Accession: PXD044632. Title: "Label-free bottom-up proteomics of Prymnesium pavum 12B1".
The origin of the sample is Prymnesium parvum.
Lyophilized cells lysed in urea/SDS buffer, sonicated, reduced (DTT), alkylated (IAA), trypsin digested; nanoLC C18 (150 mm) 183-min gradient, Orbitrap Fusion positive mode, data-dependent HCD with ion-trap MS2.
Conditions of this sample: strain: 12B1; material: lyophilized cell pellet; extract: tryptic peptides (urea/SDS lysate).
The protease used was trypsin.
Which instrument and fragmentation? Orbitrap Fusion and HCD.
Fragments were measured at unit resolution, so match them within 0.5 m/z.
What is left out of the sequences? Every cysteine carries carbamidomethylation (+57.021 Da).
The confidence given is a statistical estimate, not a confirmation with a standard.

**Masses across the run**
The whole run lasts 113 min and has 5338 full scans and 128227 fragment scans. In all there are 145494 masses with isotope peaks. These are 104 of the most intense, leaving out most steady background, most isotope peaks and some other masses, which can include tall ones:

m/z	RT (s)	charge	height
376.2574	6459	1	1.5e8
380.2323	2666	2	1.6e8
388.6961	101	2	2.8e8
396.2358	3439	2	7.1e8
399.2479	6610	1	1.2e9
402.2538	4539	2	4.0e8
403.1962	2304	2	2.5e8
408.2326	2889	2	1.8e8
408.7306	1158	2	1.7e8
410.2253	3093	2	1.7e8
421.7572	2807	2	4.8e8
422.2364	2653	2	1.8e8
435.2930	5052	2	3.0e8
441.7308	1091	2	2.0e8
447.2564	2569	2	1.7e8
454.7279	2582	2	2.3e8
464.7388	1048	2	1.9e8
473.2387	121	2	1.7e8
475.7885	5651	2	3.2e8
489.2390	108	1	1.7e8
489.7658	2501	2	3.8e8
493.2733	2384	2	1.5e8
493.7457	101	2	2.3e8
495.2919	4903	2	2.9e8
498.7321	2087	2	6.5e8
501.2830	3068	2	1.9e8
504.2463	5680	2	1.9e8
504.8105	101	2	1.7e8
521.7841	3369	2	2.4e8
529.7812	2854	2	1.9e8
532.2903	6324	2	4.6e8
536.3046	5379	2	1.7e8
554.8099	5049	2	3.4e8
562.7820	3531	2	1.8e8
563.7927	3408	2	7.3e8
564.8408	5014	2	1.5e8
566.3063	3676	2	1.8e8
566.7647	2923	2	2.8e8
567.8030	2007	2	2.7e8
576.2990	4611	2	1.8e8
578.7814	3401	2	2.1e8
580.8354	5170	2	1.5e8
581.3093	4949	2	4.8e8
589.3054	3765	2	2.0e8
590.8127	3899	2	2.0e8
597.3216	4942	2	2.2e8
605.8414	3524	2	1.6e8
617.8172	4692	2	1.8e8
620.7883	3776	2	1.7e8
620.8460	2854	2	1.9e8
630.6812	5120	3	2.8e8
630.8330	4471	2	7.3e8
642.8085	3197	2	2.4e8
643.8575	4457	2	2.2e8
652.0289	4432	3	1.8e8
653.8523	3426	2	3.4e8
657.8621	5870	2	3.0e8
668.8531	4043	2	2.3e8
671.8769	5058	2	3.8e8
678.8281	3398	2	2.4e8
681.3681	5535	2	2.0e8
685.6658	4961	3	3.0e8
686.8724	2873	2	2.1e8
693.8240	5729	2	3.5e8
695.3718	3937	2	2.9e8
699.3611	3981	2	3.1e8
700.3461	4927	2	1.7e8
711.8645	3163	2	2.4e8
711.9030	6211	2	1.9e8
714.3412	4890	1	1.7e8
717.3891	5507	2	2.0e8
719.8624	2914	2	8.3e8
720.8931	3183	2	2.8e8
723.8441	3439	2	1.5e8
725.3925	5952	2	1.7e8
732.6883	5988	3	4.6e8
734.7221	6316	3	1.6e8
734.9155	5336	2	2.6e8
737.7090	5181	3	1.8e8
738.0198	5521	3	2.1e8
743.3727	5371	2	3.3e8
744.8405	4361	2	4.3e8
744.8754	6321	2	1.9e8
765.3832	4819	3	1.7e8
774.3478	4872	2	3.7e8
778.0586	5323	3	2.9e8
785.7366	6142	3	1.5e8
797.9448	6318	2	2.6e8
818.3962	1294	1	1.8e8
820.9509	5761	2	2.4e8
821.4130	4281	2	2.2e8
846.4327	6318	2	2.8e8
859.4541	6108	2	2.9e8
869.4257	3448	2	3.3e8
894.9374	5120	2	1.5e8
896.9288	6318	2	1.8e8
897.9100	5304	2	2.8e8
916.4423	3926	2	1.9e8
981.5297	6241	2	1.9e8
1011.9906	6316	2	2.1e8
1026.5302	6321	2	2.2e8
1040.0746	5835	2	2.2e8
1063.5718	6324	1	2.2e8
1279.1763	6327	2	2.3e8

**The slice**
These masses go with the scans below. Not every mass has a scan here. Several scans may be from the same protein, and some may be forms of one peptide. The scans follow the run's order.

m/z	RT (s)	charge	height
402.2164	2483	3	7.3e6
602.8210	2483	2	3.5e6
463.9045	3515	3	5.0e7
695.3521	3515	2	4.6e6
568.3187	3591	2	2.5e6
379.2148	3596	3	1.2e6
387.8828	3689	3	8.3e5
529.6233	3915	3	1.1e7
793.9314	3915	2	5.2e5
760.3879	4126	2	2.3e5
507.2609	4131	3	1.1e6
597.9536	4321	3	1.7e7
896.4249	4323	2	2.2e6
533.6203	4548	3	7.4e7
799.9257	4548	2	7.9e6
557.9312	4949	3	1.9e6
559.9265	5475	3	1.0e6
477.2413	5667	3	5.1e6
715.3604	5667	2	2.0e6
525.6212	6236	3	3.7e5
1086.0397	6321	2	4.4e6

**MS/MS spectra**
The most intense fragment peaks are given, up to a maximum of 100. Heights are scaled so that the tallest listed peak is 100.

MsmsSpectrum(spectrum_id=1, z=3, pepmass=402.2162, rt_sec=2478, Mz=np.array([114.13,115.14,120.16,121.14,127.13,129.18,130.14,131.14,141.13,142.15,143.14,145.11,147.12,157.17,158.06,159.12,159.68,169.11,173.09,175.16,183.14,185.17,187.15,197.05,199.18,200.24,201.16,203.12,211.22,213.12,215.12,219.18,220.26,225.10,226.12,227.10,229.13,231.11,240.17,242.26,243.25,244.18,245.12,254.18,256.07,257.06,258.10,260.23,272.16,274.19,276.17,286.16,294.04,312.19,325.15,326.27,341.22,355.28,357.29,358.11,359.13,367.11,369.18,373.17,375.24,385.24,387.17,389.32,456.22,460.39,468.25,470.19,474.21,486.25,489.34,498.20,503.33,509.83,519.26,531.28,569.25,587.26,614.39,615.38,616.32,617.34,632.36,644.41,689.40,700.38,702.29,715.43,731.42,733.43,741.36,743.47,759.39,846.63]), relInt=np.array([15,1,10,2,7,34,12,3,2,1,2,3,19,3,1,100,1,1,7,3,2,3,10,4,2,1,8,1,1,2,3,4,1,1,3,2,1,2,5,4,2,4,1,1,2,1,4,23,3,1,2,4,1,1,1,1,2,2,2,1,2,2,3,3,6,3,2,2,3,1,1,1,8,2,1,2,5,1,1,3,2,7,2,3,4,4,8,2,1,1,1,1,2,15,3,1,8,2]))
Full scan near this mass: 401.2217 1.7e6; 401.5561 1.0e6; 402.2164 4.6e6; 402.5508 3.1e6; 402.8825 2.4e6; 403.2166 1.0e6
Assignments:
y1-H2O 129.18
y1 147.12
a2 159.12
b2 187.15
b3-H2O 226.12
b3 244.18
y2 260.23
y3 375.24
y4 503.33
y5-H2O 614.39
y5 632.36
y6 733.43
y7 846.63
Matches:
* SVGDLTEKDLK, 99%
From: Phosphoglycerate kinase (AB1Y20_022475, A0AB34JJ34)

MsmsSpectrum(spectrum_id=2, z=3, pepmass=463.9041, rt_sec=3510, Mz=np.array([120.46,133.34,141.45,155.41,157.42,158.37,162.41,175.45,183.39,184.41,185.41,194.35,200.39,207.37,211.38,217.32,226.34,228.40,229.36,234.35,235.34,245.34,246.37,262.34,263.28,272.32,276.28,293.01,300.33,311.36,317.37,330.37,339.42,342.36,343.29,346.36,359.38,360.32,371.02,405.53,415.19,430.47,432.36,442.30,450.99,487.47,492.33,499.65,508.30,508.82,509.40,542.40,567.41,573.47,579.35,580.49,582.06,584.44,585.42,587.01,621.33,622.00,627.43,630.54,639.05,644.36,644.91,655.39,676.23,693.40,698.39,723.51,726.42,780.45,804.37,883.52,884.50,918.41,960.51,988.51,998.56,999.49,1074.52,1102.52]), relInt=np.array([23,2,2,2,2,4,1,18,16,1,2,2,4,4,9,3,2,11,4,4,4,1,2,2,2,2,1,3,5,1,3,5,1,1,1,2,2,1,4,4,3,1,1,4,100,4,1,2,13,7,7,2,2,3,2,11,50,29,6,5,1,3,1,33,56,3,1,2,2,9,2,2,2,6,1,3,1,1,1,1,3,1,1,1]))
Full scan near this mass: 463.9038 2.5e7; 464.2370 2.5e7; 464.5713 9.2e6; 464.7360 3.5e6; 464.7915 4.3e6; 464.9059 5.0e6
Assignments:
imm(F) 120.46
y1-NH3 158.37
y1 175.45
a2 200.39
b2-NH3 211.38
b2 228.40
y2 246.37
y6²⁺ 293.01
y3 359.38
y7²⁺ 371.02
y8²⁺ 450.99
y5 487.47
y10²⁺ 582.06
y6 584.44
y6 iso1 585.42
y11²⁺ 639.05
Matches:
* LNFDCRPGALAR, 99%
From: methionine adenosyltransferase (AB1Y20_005107, A0AB34J5M7)

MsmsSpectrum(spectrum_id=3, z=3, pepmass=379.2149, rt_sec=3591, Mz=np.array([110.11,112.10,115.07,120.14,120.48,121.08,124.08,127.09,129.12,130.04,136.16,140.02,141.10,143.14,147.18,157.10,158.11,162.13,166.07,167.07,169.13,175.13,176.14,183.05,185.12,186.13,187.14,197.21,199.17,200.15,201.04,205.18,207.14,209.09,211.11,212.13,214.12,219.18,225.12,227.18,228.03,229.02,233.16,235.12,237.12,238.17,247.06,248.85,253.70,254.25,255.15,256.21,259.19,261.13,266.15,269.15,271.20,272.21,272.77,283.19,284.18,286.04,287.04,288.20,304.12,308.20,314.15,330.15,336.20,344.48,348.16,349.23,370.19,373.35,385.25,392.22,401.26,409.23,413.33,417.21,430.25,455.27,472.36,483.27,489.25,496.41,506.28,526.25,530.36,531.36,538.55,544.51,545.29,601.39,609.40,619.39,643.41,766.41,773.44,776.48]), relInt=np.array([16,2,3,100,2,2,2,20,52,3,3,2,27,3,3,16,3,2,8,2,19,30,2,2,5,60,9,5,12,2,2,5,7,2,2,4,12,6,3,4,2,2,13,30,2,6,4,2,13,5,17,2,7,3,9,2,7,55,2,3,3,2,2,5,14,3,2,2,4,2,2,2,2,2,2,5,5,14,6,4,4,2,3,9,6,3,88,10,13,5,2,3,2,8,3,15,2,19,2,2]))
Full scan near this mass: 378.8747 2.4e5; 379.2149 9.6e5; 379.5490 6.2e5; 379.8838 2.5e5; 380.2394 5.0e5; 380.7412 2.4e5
Assignments:
imm(H) 110.11
imm(F) 120.14
y1-H2O 157.10
y1 175.13
a2 186.13
b2 214.12
y4²⁺ 253.70
y2-NH3 255.15
b3 271.20
y2 272.21
b4 370.19
y3-NH3 392.22
y3 409.23
y4 506.28
y5 619.39
y6 766.41
Matches:
* NVGVFLPHPR, 99%
From: Aldehyde-alcohol dehydrogenase (AB1Y20_021658, A0AB34JLU9)

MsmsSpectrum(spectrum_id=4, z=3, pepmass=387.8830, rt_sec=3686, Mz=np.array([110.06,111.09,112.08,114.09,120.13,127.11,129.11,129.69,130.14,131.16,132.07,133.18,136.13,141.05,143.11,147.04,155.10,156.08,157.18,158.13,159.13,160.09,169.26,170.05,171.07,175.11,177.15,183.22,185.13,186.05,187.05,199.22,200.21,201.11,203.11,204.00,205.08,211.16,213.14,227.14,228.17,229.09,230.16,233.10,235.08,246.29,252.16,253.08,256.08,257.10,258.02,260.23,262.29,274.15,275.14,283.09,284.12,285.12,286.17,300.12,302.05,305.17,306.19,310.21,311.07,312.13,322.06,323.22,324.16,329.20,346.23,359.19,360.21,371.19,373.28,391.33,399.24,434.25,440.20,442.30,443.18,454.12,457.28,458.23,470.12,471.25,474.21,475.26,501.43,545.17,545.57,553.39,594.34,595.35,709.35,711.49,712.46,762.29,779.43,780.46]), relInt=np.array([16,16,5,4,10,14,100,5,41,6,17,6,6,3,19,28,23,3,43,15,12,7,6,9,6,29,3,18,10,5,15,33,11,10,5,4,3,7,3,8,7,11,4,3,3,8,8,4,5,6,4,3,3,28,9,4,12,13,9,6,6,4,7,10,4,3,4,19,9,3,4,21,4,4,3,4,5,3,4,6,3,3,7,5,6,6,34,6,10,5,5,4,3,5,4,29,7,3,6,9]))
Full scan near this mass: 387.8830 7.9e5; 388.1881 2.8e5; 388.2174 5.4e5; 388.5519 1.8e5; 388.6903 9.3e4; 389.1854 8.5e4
Assignments:
imm(H) 110.06
imm(F) 120.13
y1-H2O 129.11
imm(Y) 136.13
y1 147.04
a2 199.22
b2 227.14
y3²⁺ 229.09
b3 284.12
y2 310.21
y3 457.28
y4 594.34
y6 779.43
Matches:
* LLGVANHFYK, 99%
From: (S)-ureidoglycine aminohydrolase cupin domain-containing protein (AB1Y20_003278, A0AB34JED3)

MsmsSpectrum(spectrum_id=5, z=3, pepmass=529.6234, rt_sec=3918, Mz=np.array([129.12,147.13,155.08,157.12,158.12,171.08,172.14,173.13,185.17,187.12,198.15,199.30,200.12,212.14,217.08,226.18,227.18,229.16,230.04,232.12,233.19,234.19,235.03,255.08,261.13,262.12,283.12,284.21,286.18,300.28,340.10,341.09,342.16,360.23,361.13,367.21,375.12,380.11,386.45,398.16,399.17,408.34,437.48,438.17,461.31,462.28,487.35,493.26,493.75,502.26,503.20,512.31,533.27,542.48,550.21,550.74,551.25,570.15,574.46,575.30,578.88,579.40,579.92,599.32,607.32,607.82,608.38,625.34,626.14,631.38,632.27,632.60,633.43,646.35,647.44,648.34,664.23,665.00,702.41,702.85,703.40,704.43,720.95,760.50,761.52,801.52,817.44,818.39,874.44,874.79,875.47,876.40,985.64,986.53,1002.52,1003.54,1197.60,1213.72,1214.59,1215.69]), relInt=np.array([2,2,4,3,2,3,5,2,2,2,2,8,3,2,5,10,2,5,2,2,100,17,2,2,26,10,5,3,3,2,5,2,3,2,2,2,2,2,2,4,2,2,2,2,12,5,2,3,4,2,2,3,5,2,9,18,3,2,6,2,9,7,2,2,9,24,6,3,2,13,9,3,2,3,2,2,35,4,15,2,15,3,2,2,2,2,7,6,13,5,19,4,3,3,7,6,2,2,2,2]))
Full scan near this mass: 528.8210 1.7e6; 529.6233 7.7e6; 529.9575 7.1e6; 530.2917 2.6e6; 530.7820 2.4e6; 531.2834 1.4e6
Assignments:
y1-H2O 129.12
y1 147.13
a2 233.19
b2 261.13
y3 360.23
y4 461.31
y11²⁺ 550.74
y5 574.46
y5 iso1 575.30
y12²⁺ 578.88
y13²⁺ 607.82
y6 631.38
y14²⁺ 664.23
y7 702.41
y8 817.44
y9 874.44
y10 1002.52
Matches:
* FIIGGPQGDAGLTGRK, 99%
From: methionine adenosyltransferase (AB1Y20_005107, A0AB34J5M7)

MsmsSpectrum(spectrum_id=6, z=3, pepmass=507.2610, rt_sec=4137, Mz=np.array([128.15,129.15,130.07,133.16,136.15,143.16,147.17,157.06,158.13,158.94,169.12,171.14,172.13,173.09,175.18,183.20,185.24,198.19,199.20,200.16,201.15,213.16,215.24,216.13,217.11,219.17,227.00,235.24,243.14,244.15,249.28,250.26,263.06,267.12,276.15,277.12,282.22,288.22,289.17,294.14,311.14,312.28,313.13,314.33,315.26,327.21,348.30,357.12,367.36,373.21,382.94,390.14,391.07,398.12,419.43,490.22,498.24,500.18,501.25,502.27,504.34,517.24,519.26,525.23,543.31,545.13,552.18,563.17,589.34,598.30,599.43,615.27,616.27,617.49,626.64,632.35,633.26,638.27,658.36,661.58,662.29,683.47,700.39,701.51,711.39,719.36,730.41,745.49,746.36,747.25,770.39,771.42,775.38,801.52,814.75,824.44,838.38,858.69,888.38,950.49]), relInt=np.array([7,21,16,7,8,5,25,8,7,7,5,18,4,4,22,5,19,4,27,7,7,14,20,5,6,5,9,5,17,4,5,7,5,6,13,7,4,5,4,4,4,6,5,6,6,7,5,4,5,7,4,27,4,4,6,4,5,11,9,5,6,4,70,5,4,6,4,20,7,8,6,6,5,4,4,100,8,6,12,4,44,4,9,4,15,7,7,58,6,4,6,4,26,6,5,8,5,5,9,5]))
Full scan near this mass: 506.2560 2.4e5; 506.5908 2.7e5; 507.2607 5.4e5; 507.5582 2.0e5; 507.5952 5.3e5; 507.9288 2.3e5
Assignments:
y1 175.18
y2 or b2 276.15
y3 390.14
y3 iso1 391.07
y4 519.26
b5 563.17
y5 632.35
y5 iso1 633.26
b6 662.29
y6 745.49
y6 iso1 746.36
b7 775.38
b8 888.38
Matches:
* M[+15.9949]KDGDVLLLENTR, 99%
From: Phosphoglycerate kinase (AB1Y20_022475, A0AB34JJ34)

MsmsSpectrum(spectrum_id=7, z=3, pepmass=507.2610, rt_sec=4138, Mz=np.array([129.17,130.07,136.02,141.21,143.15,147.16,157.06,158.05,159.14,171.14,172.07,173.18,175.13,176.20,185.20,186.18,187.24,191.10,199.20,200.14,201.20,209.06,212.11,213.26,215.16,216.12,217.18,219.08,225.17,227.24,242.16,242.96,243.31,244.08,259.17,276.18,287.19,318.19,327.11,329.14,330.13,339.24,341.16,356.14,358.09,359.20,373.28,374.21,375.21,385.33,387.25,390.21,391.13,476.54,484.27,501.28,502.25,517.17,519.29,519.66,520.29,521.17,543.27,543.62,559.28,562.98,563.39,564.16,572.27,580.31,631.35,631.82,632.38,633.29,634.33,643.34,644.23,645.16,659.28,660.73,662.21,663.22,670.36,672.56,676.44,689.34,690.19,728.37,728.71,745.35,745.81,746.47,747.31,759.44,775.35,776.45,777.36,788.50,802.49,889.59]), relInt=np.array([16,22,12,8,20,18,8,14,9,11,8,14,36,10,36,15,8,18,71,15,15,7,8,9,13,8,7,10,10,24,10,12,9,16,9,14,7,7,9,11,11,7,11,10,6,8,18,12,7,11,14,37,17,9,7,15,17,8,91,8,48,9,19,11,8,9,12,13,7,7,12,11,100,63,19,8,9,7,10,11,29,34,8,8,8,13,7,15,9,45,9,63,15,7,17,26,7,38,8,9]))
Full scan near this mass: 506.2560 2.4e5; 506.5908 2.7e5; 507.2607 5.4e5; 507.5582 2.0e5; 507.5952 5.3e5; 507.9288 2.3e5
Same precursor as scan 6 and at about the same time. The peaks in common include that scan's b6, b7, y1, y3, y4, y5 and y6.
Assignments:
y1-H2O 157.06
y1-NH3 158.05
y1 175.13
y2-NH3 or b2-NH3 259.17
y2 or b2 276.18
y3 390.21
y4-NH3 502.25
y4 519.29
y5 632.38
b6-H2O 644.23
b6 662.21
y6 745.35
b7 775.35
Matches:
* M[+15.9949]KDGDVLLLENTR, 99%
From: Phosphoglycerate kinase (AB1Y20_022475, A0AB34JJ34)

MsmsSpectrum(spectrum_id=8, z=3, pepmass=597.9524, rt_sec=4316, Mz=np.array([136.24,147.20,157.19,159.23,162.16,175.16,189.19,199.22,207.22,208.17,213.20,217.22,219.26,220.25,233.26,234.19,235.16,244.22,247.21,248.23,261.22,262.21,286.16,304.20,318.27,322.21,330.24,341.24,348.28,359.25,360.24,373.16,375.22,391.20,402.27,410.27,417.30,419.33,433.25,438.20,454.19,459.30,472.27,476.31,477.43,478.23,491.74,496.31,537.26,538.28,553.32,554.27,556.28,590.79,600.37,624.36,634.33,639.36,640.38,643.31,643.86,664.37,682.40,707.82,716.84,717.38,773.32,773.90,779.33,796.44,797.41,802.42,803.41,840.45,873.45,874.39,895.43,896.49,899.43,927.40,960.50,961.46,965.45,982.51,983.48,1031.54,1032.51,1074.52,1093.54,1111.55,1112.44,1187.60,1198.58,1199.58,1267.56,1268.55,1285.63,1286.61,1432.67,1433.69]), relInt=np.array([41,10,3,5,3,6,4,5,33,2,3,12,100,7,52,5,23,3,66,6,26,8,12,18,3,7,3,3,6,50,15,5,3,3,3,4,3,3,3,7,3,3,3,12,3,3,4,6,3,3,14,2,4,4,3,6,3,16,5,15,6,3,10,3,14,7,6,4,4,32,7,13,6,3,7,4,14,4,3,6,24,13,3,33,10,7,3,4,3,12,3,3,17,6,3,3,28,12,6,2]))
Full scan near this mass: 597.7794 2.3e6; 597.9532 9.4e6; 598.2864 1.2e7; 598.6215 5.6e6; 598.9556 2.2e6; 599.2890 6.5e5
Assignments:
y1 147.20
a2 219.26
y2-H2O 244.22
b2 247.21
y3 359.25
y9²⁺ 491.74
y4 496.31
y5 553.32
y5 iso1 554.27
y12²⁺ 643.31
y6 682.40
y13²⁺ 716.84
y7 796.44
y7 iso1 797.41
y8 895.43
y8 iso1 896.49
y9 982.51
y9 iso1 983.48
y10 1111.55
y10 iso1 1112.44
y11 1198.58
y11 iso1 1199.58
y12-H2O 1267.56
y12 1285.63
y12 iso1 1286.61
y13 1432.67
Matches:
* VFLFSSESVNEGHPDK, 99%
From: methionine adenosyltransferase (AB1Y20_005107, A0AB34J5M7)

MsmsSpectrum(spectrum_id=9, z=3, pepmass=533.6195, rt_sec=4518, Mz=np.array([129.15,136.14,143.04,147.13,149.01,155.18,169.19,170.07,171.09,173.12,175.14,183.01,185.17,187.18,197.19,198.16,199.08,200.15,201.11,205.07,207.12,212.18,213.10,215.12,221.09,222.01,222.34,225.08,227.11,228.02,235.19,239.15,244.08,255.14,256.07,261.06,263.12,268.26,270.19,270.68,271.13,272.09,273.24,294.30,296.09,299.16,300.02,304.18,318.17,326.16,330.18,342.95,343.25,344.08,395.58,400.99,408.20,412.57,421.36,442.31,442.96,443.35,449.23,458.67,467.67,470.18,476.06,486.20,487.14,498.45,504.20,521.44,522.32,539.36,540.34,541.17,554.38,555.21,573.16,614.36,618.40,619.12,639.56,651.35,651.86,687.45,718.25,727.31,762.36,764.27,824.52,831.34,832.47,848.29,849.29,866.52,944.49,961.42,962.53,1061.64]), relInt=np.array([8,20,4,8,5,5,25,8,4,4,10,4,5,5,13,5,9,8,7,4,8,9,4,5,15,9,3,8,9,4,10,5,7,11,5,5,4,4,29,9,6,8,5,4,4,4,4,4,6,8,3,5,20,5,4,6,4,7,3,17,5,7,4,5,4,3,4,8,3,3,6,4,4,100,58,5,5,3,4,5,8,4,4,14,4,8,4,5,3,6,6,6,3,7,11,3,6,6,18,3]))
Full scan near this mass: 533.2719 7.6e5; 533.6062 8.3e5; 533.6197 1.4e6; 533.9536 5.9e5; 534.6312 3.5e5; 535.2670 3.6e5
Assignments:
y1 175.14
y2-NH3 255.14
y5²⁺ 270.19
y3 343.25
y4 442.31
b5 486.20
b5 iso1 487.14
y5 539.36
b6 614.36
b9 961.42
Matches:
* SGPEDKFSLVPVAPR, 99%
From: Phosphoglycerate kinase (AB1Y20_022475, A0AB34JJ34)

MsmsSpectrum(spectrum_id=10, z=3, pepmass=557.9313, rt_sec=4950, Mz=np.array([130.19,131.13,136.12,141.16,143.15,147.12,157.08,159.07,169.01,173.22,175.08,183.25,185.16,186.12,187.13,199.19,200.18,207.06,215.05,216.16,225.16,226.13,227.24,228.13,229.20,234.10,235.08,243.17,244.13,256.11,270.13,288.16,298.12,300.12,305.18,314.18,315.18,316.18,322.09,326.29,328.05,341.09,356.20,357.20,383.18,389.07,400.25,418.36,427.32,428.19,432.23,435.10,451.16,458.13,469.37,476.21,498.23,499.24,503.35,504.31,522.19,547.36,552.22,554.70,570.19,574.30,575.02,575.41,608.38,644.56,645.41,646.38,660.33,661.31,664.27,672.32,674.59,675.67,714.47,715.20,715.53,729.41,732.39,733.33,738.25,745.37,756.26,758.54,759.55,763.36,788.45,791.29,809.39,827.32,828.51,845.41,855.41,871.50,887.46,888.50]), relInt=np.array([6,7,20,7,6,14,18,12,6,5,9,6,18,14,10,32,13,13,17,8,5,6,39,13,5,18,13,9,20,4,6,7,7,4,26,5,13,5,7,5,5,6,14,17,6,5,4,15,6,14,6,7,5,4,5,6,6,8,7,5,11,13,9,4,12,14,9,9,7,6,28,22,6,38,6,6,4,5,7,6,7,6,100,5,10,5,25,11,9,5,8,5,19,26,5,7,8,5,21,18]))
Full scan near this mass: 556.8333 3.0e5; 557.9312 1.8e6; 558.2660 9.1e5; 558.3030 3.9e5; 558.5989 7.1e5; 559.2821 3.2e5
Assignments:
imm(Y) 136.12
y1 147.12
a2 207.06
y2 234.10
y3-NH3 288.16
y3 305.18
b3 322.09
y4-H2O 400.25
y4 418.36
b4-H2O 451.16
y5 547.36
b5 570.19
y6 661.31
y7 732.39
y7 iso1 733.33
b7-H2O 738.25
b7 756.26
b8 827.32
b8 iso1 828.51
y8 845.41
Matches:
* YASM[+15.9949]TADAIANELASK, 99%
From: methionine adenosyltransferase (AB1Y20_005107, A0AB34J5M7)

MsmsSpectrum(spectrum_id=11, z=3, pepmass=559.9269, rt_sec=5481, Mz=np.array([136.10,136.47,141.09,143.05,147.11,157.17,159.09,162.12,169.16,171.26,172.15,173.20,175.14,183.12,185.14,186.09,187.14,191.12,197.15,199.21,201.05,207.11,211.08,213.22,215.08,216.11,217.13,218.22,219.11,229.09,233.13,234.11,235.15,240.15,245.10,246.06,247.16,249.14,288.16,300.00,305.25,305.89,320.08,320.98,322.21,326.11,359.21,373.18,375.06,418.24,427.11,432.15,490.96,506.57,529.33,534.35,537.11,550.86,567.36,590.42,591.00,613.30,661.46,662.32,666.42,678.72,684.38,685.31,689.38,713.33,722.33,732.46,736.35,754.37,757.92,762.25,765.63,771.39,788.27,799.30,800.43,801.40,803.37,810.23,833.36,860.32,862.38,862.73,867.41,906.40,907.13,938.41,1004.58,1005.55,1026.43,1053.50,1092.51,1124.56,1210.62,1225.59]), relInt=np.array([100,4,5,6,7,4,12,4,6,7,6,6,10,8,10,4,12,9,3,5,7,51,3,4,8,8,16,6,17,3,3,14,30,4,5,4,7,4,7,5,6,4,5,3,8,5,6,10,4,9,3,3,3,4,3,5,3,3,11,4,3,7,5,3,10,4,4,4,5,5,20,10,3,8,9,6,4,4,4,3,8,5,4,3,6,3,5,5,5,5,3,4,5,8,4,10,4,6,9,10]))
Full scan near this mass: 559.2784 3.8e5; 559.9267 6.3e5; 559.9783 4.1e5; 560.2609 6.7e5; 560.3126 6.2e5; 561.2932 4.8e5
Compared with scan 10, the neutral mass is about 5.99 Da heavier. Recurring here: scan 10's b3, y1, y2, y3, y4 and y7. Moved by the same mass: scan 10's b7 to 762.25, b8 to 833.36.
Assignments:
imm(Y) 136.10
y1 147.11
a2 207.11
y2-H2O 216.11
b2-H2O or y2-NH3 217.13
y2 234.11
b2 235.15
y3-NH3 288.16
y3 305.25
b3 322.21
y4 418.24
y5-H2O 529.33
y12²⁺ 613.30
y14²⁺ 722.33
y7 732.46
y15²⁺ 757.92
b7 762.25
b8 833.36
y10 1053.50
y11 1124.56
y12 1225.59
Matches:
* YASMTADAIANELASK plus a sodium ion in place of a proton (+21.982 Da), site not determined, 90%
From: methionine adenosyltransferase (AB1Y20_005107, A0AB34J5M7)

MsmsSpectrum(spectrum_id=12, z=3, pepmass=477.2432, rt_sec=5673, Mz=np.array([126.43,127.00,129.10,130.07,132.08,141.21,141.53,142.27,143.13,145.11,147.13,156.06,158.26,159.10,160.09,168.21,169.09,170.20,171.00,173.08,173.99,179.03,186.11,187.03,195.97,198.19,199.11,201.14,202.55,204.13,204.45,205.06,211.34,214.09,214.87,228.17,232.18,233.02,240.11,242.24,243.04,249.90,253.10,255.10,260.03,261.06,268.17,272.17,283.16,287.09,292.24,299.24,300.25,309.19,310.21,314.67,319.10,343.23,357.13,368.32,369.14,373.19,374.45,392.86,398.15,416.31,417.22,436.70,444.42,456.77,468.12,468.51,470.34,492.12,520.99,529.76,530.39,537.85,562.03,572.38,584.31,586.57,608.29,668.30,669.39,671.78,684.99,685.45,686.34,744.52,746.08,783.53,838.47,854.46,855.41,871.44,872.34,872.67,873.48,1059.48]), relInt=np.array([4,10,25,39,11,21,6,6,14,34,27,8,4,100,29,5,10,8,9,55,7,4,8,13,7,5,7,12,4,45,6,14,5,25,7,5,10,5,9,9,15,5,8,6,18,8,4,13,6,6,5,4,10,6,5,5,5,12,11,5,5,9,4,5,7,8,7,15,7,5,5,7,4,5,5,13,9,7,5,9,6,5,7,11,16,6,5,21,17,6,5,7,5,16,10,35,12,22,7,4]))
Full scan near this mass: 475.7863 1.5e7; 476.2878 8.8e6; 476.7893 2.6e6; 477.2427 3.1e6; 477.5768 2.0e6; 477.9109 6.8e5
Assignments:
y1-H2O 129.10
y1-NH3 130.07
a2 145.11
y1 147.13
imm(W) 159.10
b2 173.08
y2-H2O 186.11
y2 204.13
a3 232.18
b3 260.03
y3 319.10
y6²⁺ 343.23
b4 373.19
y4 416.31
y7²⁺ 436.70
y8²⁺ 529.76
y5 572.38
y6 685.45
y7-NH3 854.46
y7-NH3 iso1 855.41
y7 871.44
y7 iso1 872.34
Matches:
* DGSLWWLRPDGK, 99%
From: methionine adenosyltransferase (AB1Y20_005107, A0AB34J5M7)

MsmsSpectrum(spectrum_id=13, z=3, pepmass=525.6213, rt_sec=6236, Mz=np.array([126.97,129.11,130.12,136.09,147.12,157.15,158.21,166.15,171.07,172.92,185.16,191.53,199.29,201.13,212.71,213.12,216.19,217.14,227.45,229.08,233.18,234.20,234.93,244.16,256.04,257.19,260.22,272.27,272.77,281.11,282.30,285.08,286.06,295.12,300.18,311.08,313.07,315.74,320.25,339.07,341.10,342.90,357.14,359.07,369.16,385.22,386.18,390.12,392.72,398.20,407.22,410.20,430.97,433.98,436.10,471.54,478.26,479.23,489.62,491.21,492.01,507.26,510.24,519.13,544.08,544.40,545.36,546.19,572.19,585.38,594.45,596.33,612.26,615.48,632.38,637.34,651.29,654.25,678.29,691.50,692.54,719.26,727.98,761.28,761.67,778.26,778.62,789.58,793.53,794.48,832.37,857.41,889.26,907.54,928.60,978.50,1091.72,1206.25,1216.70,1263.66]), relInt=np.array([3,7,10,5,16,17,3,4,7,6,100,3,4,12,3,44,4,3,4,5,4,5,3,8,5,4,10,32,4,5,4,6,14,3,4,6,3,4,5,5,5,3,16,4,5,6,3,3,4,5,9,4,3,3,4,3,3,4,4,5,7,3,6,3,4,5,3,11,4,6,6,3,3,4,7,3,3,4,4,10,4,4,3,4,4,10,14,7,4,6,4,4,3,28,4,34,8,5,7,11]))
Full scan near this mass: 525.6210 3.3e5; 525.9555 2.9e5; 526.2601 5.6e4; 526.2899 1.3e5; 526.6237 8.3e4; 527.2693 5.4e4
Assignments:
y1-NH3 130.12
y1 147.12
a2 185.16
b2 213.12
y2 260.22
b4 369.16
y3 407.22
y4 544.40
y9²⁺ 546.19
y11²⁺ 632.38
y5 691.50
y5 iso1 692.54
y6 778.62
y7 907.54
y8 978.50
y9 1091.72
y11 1263.66
Matches:
* IVVGDLAESFHFIK, 99%
From: DNA damage-binding protein 1 (AB1Y20_023502, A0AB34JEM3)

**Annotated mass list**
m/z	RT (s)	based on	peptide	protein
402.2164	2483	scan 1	SVGDLTEKDLK	Phosphoglycerate kinase (A0AB34JJ34)
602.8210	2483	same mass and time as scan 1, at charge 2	SVGDLTEKDLK	Phosphoglycerate kinase (A0AB34JJ34)
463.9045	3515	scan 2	LNFDCRPGALAR	methionine adenosyltransferase (A0AB34J5M7)
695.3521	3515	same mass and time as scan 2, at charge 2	LNFDCRPGALAR	methionine adenosyltransferase (A0AB34J5M7)
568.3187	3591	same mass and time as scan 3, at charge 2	NVGVFLPHPR	Aldehyde-alcohol dehydrogenase (A0AB34JLU9)
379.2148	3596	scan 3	NVGVFLPHPR	Aldehyde-alcohol dehydrogenase (A0AB34JLU9)
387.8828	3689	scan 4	LLGVANHFYK	(S)-ureidoglycine aminohydrolase cupin domain-containing protein (A0AB34JED3)
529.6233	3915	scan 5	FIIGGPQGDAGLTGRK	methionine adenosyltransferase (A0AB34J5M7)
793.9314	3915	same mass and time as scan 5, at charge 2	FIIGGPQGDAGLTGRK	methionine adenosyltransferase (A0AB34J5M7)
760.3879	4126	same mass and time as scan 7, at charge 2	M[+15.9949]KDGDVLLLENTR	Phosphoglycerate kinase (A0AB34JJ34)
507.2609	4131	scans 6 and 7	M[+15.9949]KDGDVLLLENTR	Phosphoglycerate kinase (A0AB34JJ34)
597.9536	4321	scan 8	VFLFSSESVNEGHPDK	methionine adenosyltransferase (A0AB34J5M7)
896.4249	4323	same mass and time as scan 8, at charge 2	VFLFSSESVNEGHPDK	methionine adenosyltransferase (A0AB34J5M7)
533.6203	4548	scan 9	SGPEDKFSLVPVAPR	Phosphoglycerate kinase (A0AB34JJ34)
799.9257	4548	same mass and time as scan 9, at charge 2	SGPEDKFSLVPVAPR	Phosphoglycerate kinase (A0AB34JJ34)
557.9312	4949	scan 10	YASM[+15.9949]TADAIANELASK	methionine adenosyltransferase (A0AB34J5M7)
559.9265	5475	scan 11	YASMTADAIANELASK and a sodium ion in place of a proton (+21.982 Da), position not fixed by the fragments	methionine adenosyltransferase (A0AB34J5M7)
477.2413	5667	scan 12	DGSLWWLRPDGK	methionine adenosyltransferase (A0AB34J5M7)
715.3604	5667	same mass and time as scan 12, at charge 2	DGSLWWLRPDGK	methionine adenosyltransferase (A0AB34J5M7)
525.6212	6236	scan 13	IVVGDLAESFHFIK	DNA damage-binding protein 1 (A0AB34JEM3)
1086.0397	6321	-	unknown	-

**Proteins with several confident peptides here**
- Scans 1, 6, 7 and 9: 3 peptides of Phosphoglycerate kinase (AB1Y20_022475, A0AB34JJ34). These scans cover residues 89-99, 152-166 and 193-205 of its 484 residues.
- Scans 2, 5, 8, 10, 11 and 12: 5 peptides of methionine adenosyltransferase (AB1Y20_005107, A0AB34J5M7). These scans cover residues 14-29, 175-186, 292-307, 395-406 and 448-463 of its 473 residues.